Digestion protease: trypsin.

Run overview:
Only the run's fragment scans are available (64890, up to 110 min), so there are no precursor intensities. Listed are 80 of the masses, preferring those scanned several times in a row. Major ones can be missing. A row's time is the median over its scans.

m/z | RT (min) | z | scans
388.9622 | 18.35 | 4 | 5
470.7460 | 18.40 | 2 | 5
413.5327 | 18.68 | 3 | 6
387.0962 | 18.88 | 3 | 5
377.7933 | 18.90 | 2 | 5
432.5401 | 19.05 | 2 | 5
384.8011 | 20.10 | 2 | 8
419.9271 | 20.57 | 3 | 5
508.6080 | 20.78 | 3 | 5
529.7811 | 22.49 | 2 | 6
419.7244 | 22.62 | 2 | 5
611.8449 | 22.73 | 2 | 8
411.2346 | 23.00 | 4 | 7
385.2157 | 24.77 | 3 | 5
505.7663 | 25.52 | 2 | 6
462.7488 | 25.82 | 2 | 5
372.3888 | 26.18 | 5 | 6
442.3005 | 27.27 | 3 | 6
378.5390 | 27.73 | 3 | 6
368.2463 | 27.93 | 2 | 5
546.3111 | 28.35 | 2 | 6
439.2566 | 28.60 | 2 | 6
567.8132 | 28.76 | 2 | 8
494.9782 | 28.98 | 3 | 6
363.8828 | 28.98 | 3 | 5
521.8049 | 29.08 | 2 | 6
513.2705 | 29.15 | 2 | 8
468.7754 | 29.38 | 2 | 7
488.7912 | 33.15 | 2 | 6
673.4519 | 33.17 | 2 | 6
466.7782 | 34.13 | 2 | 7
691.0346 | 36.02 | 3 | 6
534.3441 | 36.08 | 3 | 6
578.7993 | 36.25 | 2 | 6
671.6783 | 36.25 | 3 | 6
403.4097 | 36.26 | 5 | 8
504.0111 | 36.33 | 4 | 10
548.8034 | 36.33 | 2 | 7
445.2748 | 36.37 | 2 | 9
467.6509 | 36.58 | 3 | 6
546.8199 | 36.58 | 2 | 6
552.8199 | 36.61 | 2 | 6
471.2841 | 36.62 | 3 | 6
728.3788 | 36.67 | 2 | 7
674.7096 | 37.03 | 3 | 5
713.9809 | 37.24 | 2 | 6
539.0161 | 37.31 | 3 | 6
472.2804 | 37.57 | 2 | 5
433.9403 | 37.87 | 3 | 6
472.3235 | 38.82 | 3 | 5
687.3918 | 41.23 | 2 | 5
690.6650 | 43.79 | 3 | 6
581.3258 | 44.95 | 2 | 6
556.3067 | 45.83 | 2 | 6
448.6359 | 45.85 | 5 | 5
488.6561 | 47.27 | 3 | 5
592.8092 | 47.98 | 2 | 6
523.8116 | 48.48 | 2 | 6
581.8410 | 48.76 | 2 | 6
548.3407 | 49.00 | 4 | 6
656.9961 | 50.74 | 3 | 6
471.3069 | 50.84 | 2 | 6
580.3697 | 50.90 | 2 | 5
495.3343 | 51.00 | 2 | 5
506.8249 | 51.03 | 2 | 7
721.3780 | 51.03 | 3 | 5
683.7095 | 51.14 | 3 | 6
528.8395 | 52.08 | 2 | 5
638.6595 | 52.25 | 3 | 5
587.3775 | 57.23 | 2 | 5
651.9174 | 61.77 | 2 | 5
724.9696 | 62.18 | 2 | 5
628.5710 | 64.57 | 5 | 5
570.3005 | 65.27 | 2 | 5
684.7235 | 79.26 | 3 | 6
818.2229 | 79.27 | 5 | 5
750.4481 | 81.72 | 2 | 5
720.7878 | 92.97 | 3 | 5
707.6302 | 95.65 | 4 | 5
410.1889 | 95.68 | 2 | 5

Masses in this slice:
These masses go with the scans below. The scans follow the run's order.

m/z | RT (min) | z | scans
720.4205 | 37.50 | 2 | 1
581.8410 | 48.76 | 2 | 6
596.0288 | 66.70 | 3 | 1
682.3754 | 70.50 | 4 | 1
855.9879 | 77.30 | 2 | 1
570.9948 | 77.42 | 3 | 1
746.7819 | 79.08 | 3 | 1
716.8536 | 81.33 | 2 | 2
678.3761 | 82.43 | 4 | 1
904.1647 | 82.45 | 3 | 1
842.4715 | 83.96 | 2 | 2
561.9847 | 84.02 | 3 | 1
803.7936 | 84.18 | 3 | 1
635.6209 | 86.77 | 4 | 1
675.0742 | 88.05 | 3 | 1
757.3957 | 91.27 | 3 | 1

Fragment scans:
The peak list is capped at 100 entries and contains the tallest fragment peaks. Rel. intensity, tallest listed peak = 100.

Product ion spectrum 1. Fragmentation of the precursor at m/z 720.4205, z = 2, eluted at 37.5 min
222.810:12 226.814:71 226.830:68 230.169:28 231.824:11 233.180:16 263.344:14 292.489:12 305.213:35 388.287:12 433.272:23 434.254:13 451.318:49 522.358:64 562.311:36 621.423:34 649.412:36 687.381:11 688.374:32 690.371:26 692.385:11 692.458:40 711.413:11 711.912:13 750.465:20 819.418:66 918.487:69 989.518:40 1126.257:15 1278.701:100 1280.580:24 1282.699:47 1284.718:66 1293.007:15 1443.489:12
Fragment assignments: 451.318 -> y1 +K[TMTpro], 621.423 -> y3 +GL, 750.465 -> y4 +E, 433.272 -> b1 +[TMTpro]-Q, 562.311 -> b2 +E, 690.371 -> b3 +Q, 819.418 -> b4 +E, 989.518 -> b6 +GL, 711.413 -> precursor-H2O 2+, 305.213 -> tag ion, 711.912 -> precursor-H2O 2+ iso1
Best match: [TMTpro]-QEQEGLK[TMTpro]
Est. probability: 60%
Runners-up: nothing close

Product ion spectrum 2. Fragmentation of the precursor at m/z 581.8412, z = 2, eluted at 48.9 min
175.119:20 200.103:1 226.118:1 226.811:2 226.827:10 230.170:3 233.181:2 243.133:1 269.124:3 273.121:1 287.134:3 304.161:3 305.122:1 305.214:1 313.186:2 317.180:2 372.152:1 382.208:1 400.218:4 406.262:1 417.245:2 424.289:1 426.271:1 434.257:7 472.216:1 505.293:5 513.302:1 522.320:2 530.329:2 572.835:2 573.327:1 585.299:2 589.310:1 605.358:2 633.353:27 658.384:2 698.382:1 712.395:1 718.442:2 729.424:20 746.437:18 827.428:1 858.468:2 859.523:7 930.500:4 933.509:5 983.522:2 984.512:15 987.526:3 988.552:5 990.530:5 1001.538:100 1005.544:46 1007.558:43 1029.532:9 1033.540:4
Fragment assignments: 175.119 -> y1 +R, 304.161 -> y2 +E, 417.245 -> y3 +L, 530.329 -> y4 +L, 658.384 -> y5 +Q, 729.424 -> y6 +A, 434.257 -> b1 +[TMTpro]-E, 505.293 -> b2 +A, 633.353 -> b3 +Q, 746.437 -> b4 +L, 859.523 -> b5 +L, 287.134 -> y2-NH3, 400.218 -> y3-NH3, 513.302 -> y4-NH3, 712.395 -> y6-NH3, 406.262 -> a1, 605.358 -> a3, 718.442 -> a4, 572.835 -> precursor-H2O 2+, 573.327 -> precursor-NH3 2+, 313.186 -> int(AQL), 426.271 -> int(AQLL), 305.214 -> tag ion
Best match: [TMTpro]-EAQLLER
Est. probability: 99%
Runners-up: nothing close

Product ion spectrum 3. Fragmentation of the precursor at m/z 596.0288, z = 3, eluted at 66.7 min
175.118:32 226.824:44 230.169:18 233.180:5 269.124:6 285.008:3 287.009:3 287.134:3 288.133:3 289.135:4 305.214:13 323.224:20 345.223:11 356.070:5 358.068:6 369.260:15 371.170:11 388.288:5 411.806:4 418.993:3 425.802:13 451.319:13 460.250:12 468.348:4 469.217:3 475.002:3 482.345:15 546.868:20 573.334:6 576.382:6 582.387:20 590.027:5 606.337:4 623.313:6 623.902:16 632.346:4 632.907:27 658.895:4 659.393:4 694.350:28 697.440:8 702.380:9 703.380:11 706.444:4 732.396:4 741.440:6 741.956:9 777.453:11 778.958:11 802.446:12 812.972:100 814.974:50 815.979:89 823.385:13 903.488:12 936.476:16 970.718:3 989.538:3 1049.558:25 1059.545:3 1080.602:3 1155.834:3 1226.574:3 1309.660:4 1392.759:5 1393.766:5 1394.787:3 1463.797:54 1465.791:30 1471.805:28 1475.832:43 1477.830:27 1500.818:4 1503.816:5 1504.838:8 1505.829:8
Fragment assignments: 175.118 -> y1 +R, 623.313 -> y5, 694.350 -> y6 +A, 823.385 -> y7 +E, 936.476 -> y8 +I, 1049.558 -> y9 +L, 369.260 -> b1 2+ +[TMTpro]-K[TMTpro], 425.802 -> b2 2+ +L, 482.345 -> b3 2+ +I, 546.868 -> b4 2+ +E, 582.387 -> b5 2+ +A, 632.907 -> b6 2+ +T, 706.444 -> b7 2+ +F, 741.956 -> b8 2+ +A, 287.134 -> y2-NH3, 623.902 -> b6-H2O 2+, 697.440 -> b7-H2O 2+, 590.027 -> precursor-H2O 3+, 305.214 -> tag ion
Best match: [TMTpro]-K[TMTpro]LIEATFAER
Est. probability: 99%
Runners-up: nothing close

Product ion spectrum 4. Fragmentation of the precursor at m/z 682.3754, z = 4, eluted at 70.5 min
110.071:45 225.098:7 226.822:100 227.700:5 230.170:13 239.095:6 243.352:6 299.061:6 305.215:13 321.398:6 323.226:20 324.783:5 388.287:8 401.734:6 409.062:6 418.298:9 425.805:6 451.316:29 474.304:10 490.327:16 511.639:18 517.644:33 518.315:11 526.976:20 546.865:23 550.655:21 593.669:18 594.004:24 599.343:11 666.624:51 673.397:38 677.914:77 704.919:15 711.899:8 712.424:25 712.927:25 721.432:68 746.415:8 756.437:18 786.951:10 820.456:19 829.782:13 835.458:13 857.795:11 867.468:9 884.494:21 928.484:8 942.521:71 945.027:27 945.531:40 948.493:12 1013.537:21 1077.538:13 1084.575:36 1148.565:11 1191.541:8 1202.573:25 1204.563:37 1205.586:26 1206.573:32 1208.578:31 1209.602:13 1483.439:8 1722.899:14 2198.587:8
Fragment assignments: 474.304 -> y4, 673.397 -> y6 +AQ, 948.493 -> y8 +QM[Oxidation], 1077.538 -> y9 +E, 1148.565 -> y10 +A, 418.298 -> b1 +[TMTpro]-L, 425.805 -> b2 2+ +K[TMTpro], 490.327 -> b3 2+ +E, 546.865 -> b4 2+ +L, 677.914 -> b6 2+ +FD, 721.432 -> b7 2+ +S, 526.976 -> b8 3+ +H, 550.655 -> b9 3+ +A, 593.669 -> b10 3+ +E, 756.437 -> y7-CH4SO, 884.494 -> y8-CH4SO, 1013.537 -> y9-CH4SO, 1084.575 -> y10-CH4SO, 712.424 -> b7-H2O 2+, 945.027 -> b11-H2O 2+, 110.071 -> immonium H, 305.215 -> tag ion, 594.004 -> b10 3+ iso1, 712.927 -> b7-H2O 2+ iso1, 945.531 -> b11-H2O 2+ iso1
Best match: [TMTpro]-LK[TMTpro]ELFDSHAEQM[Oxidation]AQVISR
Est. probability: 99%
Runners-up: nothing close

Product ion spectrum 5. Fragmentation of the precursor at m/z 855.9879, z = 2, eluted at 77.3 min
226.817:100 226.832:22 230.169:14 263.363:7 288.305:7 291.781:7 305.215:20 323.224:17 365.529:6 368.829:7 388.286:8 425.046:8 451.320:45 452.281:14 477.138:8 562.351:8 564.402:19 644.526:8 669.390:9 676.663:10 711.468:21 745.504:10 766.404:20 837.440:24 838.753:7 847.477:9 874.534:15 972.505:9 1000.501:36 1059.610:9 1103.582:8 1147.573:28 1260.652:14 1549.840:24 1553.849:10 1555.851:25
Fragment assignments: 451.320 -> y1 +K[TMTpro], 564.402 -> y2 +I, 711.468 -> y3 +F, 874.534 -> y4 +Y, 1059.610 -> y6 +NA, 452.281 -> b1 +[TMTpro]-F, 766.404 -> b4 +AEN, 837.440 -> b5 +A, 1000.501 -> b6 +Y, 1147.573 -> b7 +F, 1260.652 -> b8 +I, 972.505 -> a6, 847.477 -> precursor-NH3 2+, 305.215 -> tag ion
Best match: [TMTpro]-FAENAYFIK[TMTpro]
Est. probability: 99%
Runners-up: nothing close

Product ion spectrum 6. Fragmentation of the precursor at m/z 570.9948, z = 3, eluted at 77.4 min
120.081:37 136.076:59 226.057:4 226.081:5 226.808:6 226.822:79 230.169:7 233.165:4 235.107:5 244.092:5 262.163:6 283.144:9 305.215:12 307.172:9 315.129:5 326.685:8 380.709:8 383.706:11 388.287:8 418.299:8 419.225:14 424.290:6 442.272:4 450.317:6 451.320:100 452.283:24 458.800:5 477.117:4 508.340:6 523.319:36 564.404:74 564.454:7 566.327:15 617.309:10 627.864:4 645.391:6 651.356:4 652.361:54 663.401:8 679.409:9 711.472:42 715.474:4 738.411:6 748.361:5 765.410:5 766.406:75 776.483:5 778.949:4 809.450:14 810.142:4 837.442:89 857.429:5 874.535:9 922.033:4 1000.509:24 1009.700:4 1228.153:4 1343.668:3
The same neutral mass as scan 5, in a different charge state and at about the same time. The peaks in common include scan 5's b1, b4, b5, b6, y1, y2, y3 and y4.
Fragment assignments: 451.320 -> y1 +K[TMTpro], 564.404 -> y2 +I, 711.472 -> y3 +F, 874.535 -> y4 +Y, 452.283 -> b1 +[TMTpro]-F, 523.319 -> b2 +A, 652.361 -> b3 +E, 766.406 -> b4 +N, 837.442 -> b5 +A, 1000.509 -> b6 +Y, 424.290 -> a1, 738.411 -> a4, 809.450 -> a5, 226.081 -> int(EN-H2O), 235.107 -> int(AY), 244.092 -> int(EN), 315.129 -> int(AEN), 120.081 -> immonium F, 136.076 -> immonium Y, 305.215 -> tag ion
Best match: [TMTpro]-FAENAYFIK[TMTpro]
Est. probability: 99%
Runners-up: nothing close

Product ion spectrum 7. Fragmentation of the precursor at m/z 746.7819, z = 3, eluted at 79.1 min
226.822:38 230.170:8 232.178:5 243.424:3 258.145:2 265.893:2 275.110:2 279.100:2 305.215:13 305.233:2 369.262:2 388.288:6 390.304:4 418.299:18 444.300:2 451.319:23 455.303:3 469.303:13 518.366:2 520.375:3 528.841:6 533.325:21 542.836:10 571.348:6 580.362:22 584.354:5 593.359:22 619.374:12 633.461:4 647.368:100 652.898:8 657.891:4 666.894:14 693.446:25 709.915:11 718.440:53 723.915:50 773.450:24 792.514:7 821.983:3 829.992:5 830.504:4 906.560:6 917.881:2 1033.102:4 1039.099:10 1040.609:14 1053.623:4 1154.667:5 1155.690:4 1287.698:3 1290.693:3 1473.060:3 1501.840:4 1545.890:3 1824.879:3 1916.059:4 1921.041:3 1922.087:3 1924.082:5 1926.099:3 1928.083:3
Fragment assignments: 451.319 -> y1 +K[TMTpro], 580.362 -> y2 +E, 693.446 -> y3 +L, 792.514 -> y4 +V, 906.560 -> y5 +N, 1053.623 -> y6 +F, 1154.667 -> y7 +T, 369.262 -> b1 2+ +[TMTpro]-K[TMTpro], 469.303 -> b3 2+ +AE, 542.836 -> b4 2+ +F, 593.359 -> b5 2+ +T, 666.894 -> b6 2+ +F, 723.915 -> b7 2+ +N, 1545.890 -> b8 +V, 773.450 -> b8 2+, 829.992 -> b9 2+ +L, 584.354 -> b5-H2O 2+, 657.891 -> b6-H2O 2+, 305.215 -> tag ion
Best match: [TMTpro]-K[TMTpro]AEFTFNVLEK[TMTpro]
Est. probability: 99%
Runners-up: nothing close

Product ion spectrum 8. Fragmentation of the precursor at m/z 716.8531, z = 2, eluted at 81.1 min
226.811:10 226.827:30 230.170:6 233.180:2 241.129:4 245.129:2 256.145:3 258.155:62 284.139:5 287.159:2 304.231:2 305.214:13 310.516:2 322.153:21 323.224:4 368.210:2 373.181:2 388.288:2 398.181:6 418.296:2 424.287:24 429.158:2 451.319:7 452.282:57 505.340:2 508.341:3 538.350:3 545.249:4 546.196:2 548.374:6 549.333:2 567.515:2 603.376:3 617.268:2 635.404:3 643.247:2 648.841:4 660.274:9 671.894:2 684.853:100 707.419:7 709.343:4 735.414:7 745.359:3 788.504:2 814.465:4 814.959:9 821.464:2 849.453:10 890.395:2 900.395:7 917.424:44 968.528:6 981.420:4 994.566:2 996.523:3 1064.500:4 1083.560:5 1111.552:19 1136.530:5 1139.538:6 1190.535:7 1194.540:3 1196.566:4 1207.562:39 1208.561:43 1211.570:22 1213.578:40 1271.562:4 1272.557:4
Fragment assignments: 322.153 -> y2 +M[Oxidation]R, 981.420 -> y7, 452.282 -> b1 +[TMTpro]-F, 549.333 -> b2 +P, 735.414 -> b3 +W, 849.453 -> b4 +N, 996.523 -> b5 +F, 1111.552 -> b6 +D, 258.155 -> y2-CH4SO, 373.181 -> y3-CH4SO, 917.424 -> y7-CH4SO, 424.287 -> a1, 707.419 -> a3, 821.464 -> a4, 968.528 -> a5, 1083.560 -> a6, 684.853 -> precursor-CH4SO 2+, 398.181 -> int(PWN), 545.249 -> int(PWNF), 660.274 -> int(PWNFD), 305.214 -> tag ion
Best match: [TMTpro]-FPWNFDM[Oxidation]R
Est. probability: 99%
Runners-up: nothing close

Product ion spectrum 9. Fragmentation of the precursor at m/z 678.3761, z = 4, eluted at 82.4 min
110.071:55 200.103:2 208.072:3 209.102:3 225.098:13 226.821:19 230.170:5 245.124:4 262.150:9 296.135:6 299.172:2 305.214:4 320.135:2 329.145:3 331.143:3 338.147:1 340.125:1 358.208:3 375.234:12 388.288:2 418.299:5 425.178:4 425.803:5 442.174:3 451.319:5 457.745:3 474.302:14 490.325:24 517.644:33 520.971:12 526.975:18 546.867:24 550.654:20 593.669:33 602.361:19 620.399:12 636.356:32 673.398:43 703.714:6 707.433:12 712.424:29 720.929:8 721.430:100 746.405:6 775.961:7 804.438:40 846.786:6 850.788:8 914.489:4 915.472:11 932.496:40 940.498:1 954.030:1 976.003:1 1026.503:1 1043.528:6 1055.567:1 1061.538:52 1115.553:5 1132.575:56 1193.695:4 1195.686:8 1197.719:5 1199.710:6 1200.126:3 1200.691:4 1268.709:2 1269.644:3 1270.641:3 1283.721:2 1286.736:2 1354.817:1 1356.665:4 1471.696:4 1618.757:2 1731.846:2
Against scan 4, the neutral mass is about 16.00 Da lighter. Recurring here: that scan's b3 2+, b4 2+, b7 2+, b8 3+, b9 3+, b10 3+, y4 and y6. Shifted by that mass: that scan's y8 to 932.496, y9 to 1061.538, y10 to 1132.575.
Fragment assignments: 262.150 -> y2 +SR, 375.234 -> y3 +I, 474.302 -> y4 +V, 602.361 -> y5 +Q, 673.398 -> y6 +A, 804.438 -> y7 +M, 932.496 -> y8 +Q, 1061.538 -> y9 +E, 1132.575 -> y10 +A, 1269.644 -> y11 +H, 1356.665 -> y12 +S, 1471.696 -> y13 +D, 1618.757 -> y14 +F, 1731.846 -> y15 +L, 418.299 -> b1 +[TMTpro]-L, 425.803 -> b2 2+ +K[TMTpro], 490.325 -> b3 2+ +E, 546.867 -> b4 2+ +L, 620.399 -> b5 2+ +F, 1354.817 -> b6 +D, 721.430 -> b7 2+ +S, 526.975 -> b8 3+ +H, 550.654 -> b9 3+ +A, 593.669 -> b10 3+ +E, 954.030 -> b11 2+ +Q, 636.356 -> b11 3+, 703.714 -> b13 3+ +MA, 746.405 -> b14 3+ +Q, 245.124 -> y2-NH3, 358.208 -> y3-NH3, 914.489 -> y8-H2O, 915.472 -> y8-NH3, 457.745 -> y8-H2O 2+, 1043.528 -> y9-H2O, 1115.553 -> y10-NH3, 712.424 -> b7-H2O 2+, 200.103 -> int(AQ), 209.102 -> int(HA), 225.098 -> int(SH), 296.135 -> int(SHA), 299.172 -> int(AQV), 320.135 -> int(HAE-H2O), 329.145 -> int(AEQ), 331.143 -> int(QMA), 338.147 -> int(HAE), 340.125 -> int(DSH), 425.178 -> int(SHAE), 110.071 -> immonium H, 305.214 -> tag ion, 1270.641 -> y11 iso1
Best match: [TMTpro]-LK[TMTpro]ELFDSHAEQMAQVISR
Est. probability: 99%
Runners-up: nothing close

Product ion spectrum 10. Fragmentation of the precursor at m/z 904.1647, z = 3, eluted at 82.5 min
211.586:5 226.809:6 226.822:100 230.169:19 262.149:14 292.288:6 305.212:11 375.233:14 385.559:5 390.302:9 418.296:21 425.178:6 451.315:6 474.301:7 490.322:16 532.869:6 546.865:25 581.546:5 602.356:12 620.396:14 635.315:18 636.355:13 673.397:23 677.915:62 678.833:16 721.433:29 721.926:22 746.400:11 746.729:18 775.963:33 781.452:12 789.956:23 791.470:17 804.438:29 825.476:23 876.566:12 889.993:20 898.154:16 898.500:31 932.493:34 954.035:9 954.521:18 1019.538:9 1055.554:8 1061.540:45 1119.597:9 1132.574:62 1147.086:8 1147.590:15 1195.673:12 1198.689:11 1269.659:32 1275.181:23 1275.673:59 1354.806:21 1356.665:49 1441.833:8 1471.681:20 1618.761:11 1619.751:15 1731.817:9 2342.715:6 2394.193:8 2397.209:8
The same neutral mass as scan 9, at another charge and at about the same time. Recurring here: scan 9's y7, y8, y9, y10, y12, y13, y14 and y15.
Fragment assignments: 262.149 -> y2 +SR, 375.233 -> y3 +I, 474.301 -> y4 +V, 602.356 -> y5 +Q, 673.397 -> y6 +A, 804.438 -> y7 +M, 932.493 -> y8 +Q, 1061.540 -> y9 +E, 1132.574 -> y10 +A, 635.315 -> y11 2+ +H, 1356.665 -> y12 +S, 678.833 -> y12 2+, 1471.681 -> y13 +D, 1618.761 -> y14 +F, 1731.817 -> y15 +L, 1147.086 -> y17 2+ +K[TMTpro]E, 418.296 -> b1 +[TMTpro]-L, 490.322 -> b3 2+ +K[TMTpro]E, 546.865 -> b4 2+ +L, 620.396 -> b5 2+ +F, 1354.806 -> b6 +D, 677.915 -> b6 2+, 1441.833 -> b7 +S, 721.433 -> b7 2+, 789.956 -> b8 2+ +H, 825.476 -> b9 2+ +A, 889.993 -> b10 2+ +E, 954.035 -> b11 2+ +Q, 1019.538 -> b12 2+ +M, 781.452 -> b8-NH3 2+, 390.302 -> a1, 898.154 -> precursor-H2O 3+, 898.500 -> precursor-NH3 3+, 425.178 -> int(SHAE), 305.212 -> tag ion, 1147.590 -> y17 2+ iso1, 1619.751 -> y14 iso1
Best match: [TMTpro]-LK[TMTpro]ELFDSHAEQMAQVISR
Est. probability: 99%
Runners-up: nothing close

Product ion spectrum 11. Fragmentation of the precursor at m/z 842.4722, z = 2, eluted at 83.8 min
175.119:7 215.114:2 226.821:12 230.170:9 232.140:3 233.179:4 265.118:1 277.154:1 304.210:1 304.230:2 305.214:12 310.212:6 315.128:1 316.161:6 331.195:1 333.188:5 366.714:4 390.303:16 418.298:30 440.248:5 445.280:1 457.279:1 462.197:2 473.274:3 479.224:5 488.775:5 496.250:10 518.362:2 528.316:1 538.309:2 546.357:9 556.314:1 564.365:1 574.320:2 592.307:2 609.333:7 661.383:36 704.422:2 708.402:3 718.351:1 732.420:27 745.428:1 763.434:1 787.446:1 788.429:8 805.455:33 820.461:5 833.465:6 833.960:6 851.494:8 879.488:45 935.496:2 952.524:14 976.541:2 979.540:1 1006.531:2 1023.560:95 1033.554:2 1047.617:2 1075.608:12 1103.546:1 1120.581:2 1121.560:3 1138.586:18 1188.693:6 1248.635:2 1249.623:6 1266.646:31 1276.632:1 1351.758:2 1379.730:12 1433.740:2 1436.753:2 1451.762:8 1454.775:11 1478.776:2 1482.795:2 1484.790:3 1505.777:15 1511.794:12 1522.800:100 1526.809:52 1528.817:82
Fragment assignments: 175.119 -> y1 +R, 232.140 -> y2 +G, 333.188 -> y3 +T, 496.250 -> y4 +Y, 609.333 -> y5 +L, 708.402 -> y6 +V, 805.455 -> y7 +P, 952.524 -> y8 +F, 1023.560 -> y9 +A, 1138.586 -> y10 +D, 1266.646 -> y11 +Q, 418.298 -> b1 +[TMTpro]-L, 546.357 -> b2 +Q, 661.383 -> b3 +D, 732.420 -> b4 +A, 879.488 -> b5 +F, 976.541 -> b6 +P, 1075.608 -> b7 +V, 1188.693 -> b8 +L, 1351.758 -> b9 +Y, 215.114 -> y2-NH3, 316.161 -> y3-NH3, 479.224 -> y4-NH3, 592.307 -> y5-NH3, 787.446 -> y7-H2O, 788.429 -> y7-NH3, 935.496 -> y8-NH3, 1006.531 -> y9-NH3, 1120.581 -> y10-H2O, 1121.560 -> y10-NH3, 1248.635 -> y11-H2O, 1249.623 -> y11-NH3, 390.303 -> a1, 518.362 -> a2, 704.422 -> a4, 851.494 -> a5, 1047.617 -> a7, 833.465 -> precursor-H2O 2+, 833.960 -> precursor-NH3 2+, 265.118 -> int(YT), 277.154 -> int(LY), 310.212 -> int(PVL), 315.128 -> int(QDA), 457.279 -> int(FPVL), 462.197 -> int(QDAF), 473.274 -> int(PVLY), 574.320 -> int(PVLYT), 305.214 -> tag ion
Best match: [TMTpro]-LQDAFPVLYTGR
Est. probability: 99%
Runners-up: nothing close

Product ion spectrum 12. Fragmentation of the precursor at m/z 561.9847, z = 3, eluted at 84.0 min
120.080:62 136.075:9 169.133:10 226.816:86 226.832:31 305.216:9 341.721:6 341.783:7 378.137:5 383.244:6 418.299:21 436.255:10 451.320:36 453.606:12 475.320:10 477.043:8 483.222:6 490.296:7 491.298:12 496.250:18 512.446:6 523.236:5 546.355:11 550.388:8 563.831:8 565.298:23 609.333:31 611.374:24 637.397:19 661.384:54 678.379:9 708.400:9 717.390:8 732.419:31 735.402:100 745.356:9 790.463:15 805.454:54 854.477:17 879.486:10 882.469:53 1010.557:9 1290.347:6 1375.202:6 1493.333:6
The same neutral mass as scan 11, in a different charge state and at about the same time. The peaks in common include scan 11's b2, b3, b4, b5, y4, y5, y6 and y7.
Fragment assignments: 496.250 -> y4, 609.333 -> y5 +L, 708.400 -> y6 +V, 805.454 -> y7 +P, 418.299 -> b1 +[TMTpro]-L, 546.355 -> b2 +Q, 661.384 -> b3 +D, 732.419 -> b4 +A, 879.486 -> b5 +F, 120.080 -> immonium F, 136.075 -> immonium Y, 305.216 -> tag ion
Best match: [TMTpro]-LQDAFPVLYTGR
Est. probability: 99%
Runners-up: nothing close

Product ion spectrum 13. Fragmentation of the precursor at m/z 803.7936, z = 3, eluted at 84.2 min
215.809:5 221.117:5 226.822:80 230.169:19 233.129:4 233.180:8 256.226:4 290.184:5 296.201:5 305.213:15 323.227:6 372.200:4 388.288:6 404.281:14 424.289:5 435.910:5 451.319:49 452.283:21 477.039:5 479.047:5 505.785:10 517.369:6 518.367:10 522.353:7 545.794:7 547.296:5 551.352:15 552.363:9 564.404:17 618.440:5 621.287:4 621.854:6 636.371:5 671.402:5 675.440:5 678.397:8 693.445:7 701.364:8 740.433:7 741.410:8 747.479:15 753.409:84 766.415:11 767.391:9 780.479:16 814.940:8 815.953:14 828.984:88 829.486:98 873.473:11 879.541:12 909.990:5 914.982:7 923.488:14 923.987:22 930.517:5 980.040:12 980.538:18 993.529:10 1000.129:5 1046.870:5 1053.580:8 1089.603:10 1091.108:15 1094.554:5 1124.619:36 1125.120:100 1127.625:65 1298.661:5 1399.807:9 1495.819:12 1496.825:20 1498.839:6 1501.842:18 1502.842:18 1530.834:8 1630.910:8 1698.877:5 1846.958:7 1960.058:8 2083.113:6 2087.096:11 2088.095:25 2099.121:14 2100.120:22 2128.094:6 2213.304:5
Fragment assignments: 451.319 -> y1 +K[TMTpro], 564.404 -> y2 +I, 693.445 -> y3 +E, 780.479 -> y4 +S, 879.541 -> y5 +V, 1399.807 -> y9, 828.984 -> y11 2+ +TR, 452.283 -> b1 +[TMTpro]-F, 551.352 -> b2 +V, 753.409 -> b4 +SD, 505.785 -> b6 2+ +TR, 1530.834 -> b10, 923.488 -> b13 2+ +VSE, 980.040 -> b14 2+ +I, 675.440 -> y3-H2O, 993.529 -> b6-NH3, 1089.603 -> b7-H2O, 545.794 -> b7-NH3 2+, 914.982 -> b13-NH3 2+, 424.289 -> a1, 305.213 -> tag ion, 829.486 -> y11 2+ iso1, 923.987 -> b13 2+ iso1, 980.538 -> b14 2+ iso1
Best match: [TMTpro]-FVSDTRPYFLVSEIK[TMTpro]
Est. probability: 99%
Runners-up: nothing close

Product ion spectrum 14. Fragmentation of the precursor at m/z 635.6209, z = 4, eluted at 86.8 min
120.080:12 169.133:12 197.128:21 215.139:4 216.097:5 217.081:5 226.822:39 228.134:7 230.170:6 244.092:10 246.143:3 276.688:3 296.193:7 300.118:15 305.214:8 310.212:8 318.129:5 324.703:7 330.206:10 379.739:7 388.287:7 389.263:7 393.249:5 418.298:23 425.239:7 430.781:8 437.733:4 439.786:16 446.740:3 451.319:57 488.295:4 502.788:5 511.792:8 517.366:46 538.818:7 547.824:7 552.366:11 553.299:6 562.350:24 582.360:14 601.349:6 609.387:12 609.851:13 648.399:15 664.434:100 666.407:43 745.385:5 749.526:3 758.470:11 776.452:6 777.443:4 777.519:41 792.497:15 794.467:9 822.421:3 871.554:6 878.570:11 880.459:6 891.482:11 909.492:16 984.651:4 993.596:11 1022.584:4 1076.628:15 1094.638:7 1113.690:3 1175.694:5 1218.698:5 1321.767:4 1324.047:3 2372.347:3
Fragment assignments: 451.319 -> y1 +K[TMTpro], 552.366 -> y2 +T, 276.688 -> y2 2+, 609.387 -> y3 +G, 666.407 -> y4 +G, 794.467 -> y5 +Q, 909.492 -> y6 +N[Deamidated], 1022.584 -> y7 +I, 511.792 -> y7 2+, 1218.698 -> y9 +PV, 609.851 -> y9 2+, 418.298 -> b1 +[TMTpro]-L, 517.366 -> b2 +V, 664.434 -> b3 +F, 777.519 -> b4 +I, 878.570 -> b5 +T, 993.596 -> b6 +D, 1094.638 -> b7 +T, 1321.767 -> b9 +VQ, 296.193 -> y3-H2O 2+, 648.399 -> y4-H2O, 324.703 -> y4-H2O 2+, 776.452 -> y5-H2O, 777.443 -> y5-NH3, 891.482 -> y6-H2O, 446.740 -> y6-NH3 2+, 502.788 -> y7-H2O 2+, 1076.628 -> b7-H2O, 1175.694 -> b8-H2O, 749.526 -> a4, 169.133 -> int(PV-CO), 197.128 -> int(PV), 215.139 -> int(IT), 216.097 -> int(GGT), 217.081 -> int(TD), 228.134 -> int(VQ), 244.092 -> int(N[Deamidated]Q), 300.118 -> int(TDT-H2O), 310.212 -> int(PVI), 318.129 -> int(TDT), 425.239 -> int(PVIN[Deamidated]), 553.299 -> int(PVIN[Deamidated]Q), 120.080 -> immonium F, 305.214 -> tag ion
Best match: [TMTpro]-LVFITDTVQPVIN[Deamidated]QGGTK[TMTpro]
Est. probability: 99%
Runners-up: nothing close

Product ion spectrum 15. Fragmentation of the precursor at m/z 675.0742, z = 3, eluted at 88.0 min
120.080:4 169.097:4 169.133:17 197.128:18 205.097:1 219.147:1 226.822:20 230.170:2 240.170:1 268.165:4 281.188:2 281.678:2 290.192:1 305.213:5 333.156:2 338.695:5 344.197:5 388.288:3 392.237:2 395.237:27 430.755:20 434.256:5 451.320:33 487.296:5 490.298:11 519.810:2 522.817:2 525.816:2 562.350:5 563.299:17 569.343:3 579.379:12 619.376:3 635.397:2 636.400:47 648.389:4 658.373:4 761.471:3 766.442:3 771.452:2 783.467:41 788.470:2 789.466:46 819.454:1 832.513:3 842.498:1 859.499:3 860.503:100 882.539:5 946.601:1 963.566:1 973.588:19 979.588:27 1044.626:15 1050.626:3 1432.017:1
Fragment assignments: 451.320 -> y1 +K[TMTpro], 579.379 -> y2 +Q, 290.192 -> y2 2+, 636.400 -> y3 +G, 783.467 -> y4 +F, 392.237 -> y4 2+, 882.539 -> y5 +V, 979.588 -> y6 +P, 490.298 -> y6 2+, 1050.626 -> y7 +A, 525.816 -> y7 2+, 434.256 -> b1 +[TMTpro]-E, 563.299 -> b2 +E, 789.466 -> b4 +LL, 860.503 -> b5 +A, 973.588 -> b6 +I, 1044.626 -> b7 +A, 562.350 -> y2-NH3, 281.678 -> y2-NH3 2+, 619.376 -> y3-NH3, 766.442 -> y4-NH3, 658.373 -> b3-H2O, 771.452 -> b4-H2O, 842.498 -> b5-H2O, 648.389 -> a3, 761.471 -> a4, 832.513 -> a5, 169.097 -> int(AP), 169.133 -> int(PV-CO), 197.128 -> int(PV), 205.097 -> int(FG), 268.165 -> int(APV), 333.156 -> int(FGQ), 344.197 -> int(PVF), 120.080 -> immonium F, 305.213 -> tag ion
Best match: [TMTpro]-EELLAIAPVFGQK[TMTpro]
Est. probability: 99%
Runners-up: nothing close

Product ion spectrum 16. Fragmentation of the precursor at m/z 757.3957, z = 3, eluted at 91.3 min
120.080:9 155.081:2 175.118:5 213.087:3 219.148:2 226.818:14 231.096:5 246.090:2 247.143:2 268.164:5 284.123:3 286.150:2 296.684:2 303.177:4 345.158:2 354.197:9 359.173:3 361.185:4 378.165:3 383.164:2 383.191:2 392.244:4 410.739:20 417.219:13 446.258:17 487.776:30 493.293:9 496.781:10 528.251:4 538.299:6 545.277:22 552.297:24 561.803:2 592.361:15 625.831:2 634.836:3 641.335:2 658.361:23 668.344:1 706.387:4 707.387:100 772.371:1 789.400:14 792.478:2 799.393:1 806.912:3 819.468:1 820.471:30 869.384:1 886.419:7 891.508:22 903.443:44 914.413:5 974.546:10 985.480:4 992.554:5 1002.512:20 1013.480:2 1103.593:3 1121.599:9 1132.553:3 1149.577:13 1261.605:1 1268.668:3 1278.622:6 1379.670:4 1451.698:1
Fragment assignments: 175.118 -> y1 +R, 303.177 -> y2 +Q, 417.219 -> y3 +N, 545.277 -> y4 +Q, 658.361 -> y5 +I, 789.400 -> y6 +M, 903.443 -> y7 +N, 1002.512 -> y8 +V, 1149.577 -> y9 +F, 1278.622 -> y10 +E, 1379.670 -> y11 +T, 392.244 -> b1 +[TMTpro]-S, 493.293 -> b2 +T, 592.361 -> b3 +V, 707.387 -> b4 +D, 820.471 -> b5 +L, 891.508 -> b6 +A, 992.554 -> b7 +T, 1121.599 -> b8 +E, 1268.668 -> b9 +F, 286.150 -> y2-NH3, 528.251 -> y4-NH3, 641.335 -> y5-NH3, 772.371 -> y6-NH3, 886.419 -> y7-NH3, 985.480 -> y8-NH3, 1132.553 -> y9-NH3, 1261.605 -> y10-NH3, 974.546 -> b7-H2O, 1103.593 -> b8-H2O, 792.478 -> a5, 213.087 -> int(TE-H2O), 219.148 -> int(FV-CO), 231.096 -> int(TE), 246.090 -> int(NM), 247.143 -> int(FV), 345.158 -> int(VNM), 359.173 -> int(NMI), 361.185 -> int(FVN), 378.165 -> int(TEF), 120.080 -> immonium F
Best match: [TMTpro]-STVDLATEFVNMIQNQR
Est. probability: 99%
Runners-up: nothing close

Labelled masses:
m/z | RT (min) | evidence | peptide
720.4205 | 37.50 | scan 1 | [TMTpro]-QEQEGLK[TMTpro] (uncertain)
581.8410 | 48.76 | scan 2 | [TMTpro]-EAQLLER
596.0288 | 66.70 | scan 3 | [TMTpro]-K[TMTpro]LIEATFAER
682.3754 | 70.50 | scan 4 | [TMTpro]-LK[TMTpro]ELFDSHAEQM[Oxidation]AQVISR
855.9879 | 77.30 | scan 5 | [TMTpro]-FAENAYFIK[TMTpro]
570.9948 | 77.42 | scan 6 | [TMTpro]-FAENAYFIK[TMTpro]
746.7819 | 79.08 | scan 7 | [TMTpro]-K[TMTpro]AEFTFNVLEK[TMTpro]
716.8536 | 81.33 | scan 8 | [TMTpro]-FPWNFDM[Oxidation]R
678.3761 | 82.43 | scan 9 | [TMTpro]-LK[TMTpro]ELFDSHAEQMAQVISR
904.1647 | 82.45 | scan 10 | [TMTpro]-LK[TMTpro]ELFDSHAEQMAQVISR
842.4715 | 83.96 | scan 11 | [TMTpro]-LQDAFPVLYTGR
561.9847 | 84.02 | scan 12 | [TMTpro]-LQDAFPVLYTGR
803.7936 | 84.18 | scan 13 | [TMTpro]-FVSDTRPYFLVSEIK[TMTpro]
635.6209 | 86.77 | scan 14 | [TMTpro]-LVFITDTVQPVIN[Deamidated]QGGTK[TMTpro]
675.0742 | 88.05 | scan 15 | [TMTpro]-EELLAIAPVFGQK[TMTpro]
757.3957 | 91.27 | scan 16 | [TMTpro]-STVDLATEFVNMIQNQR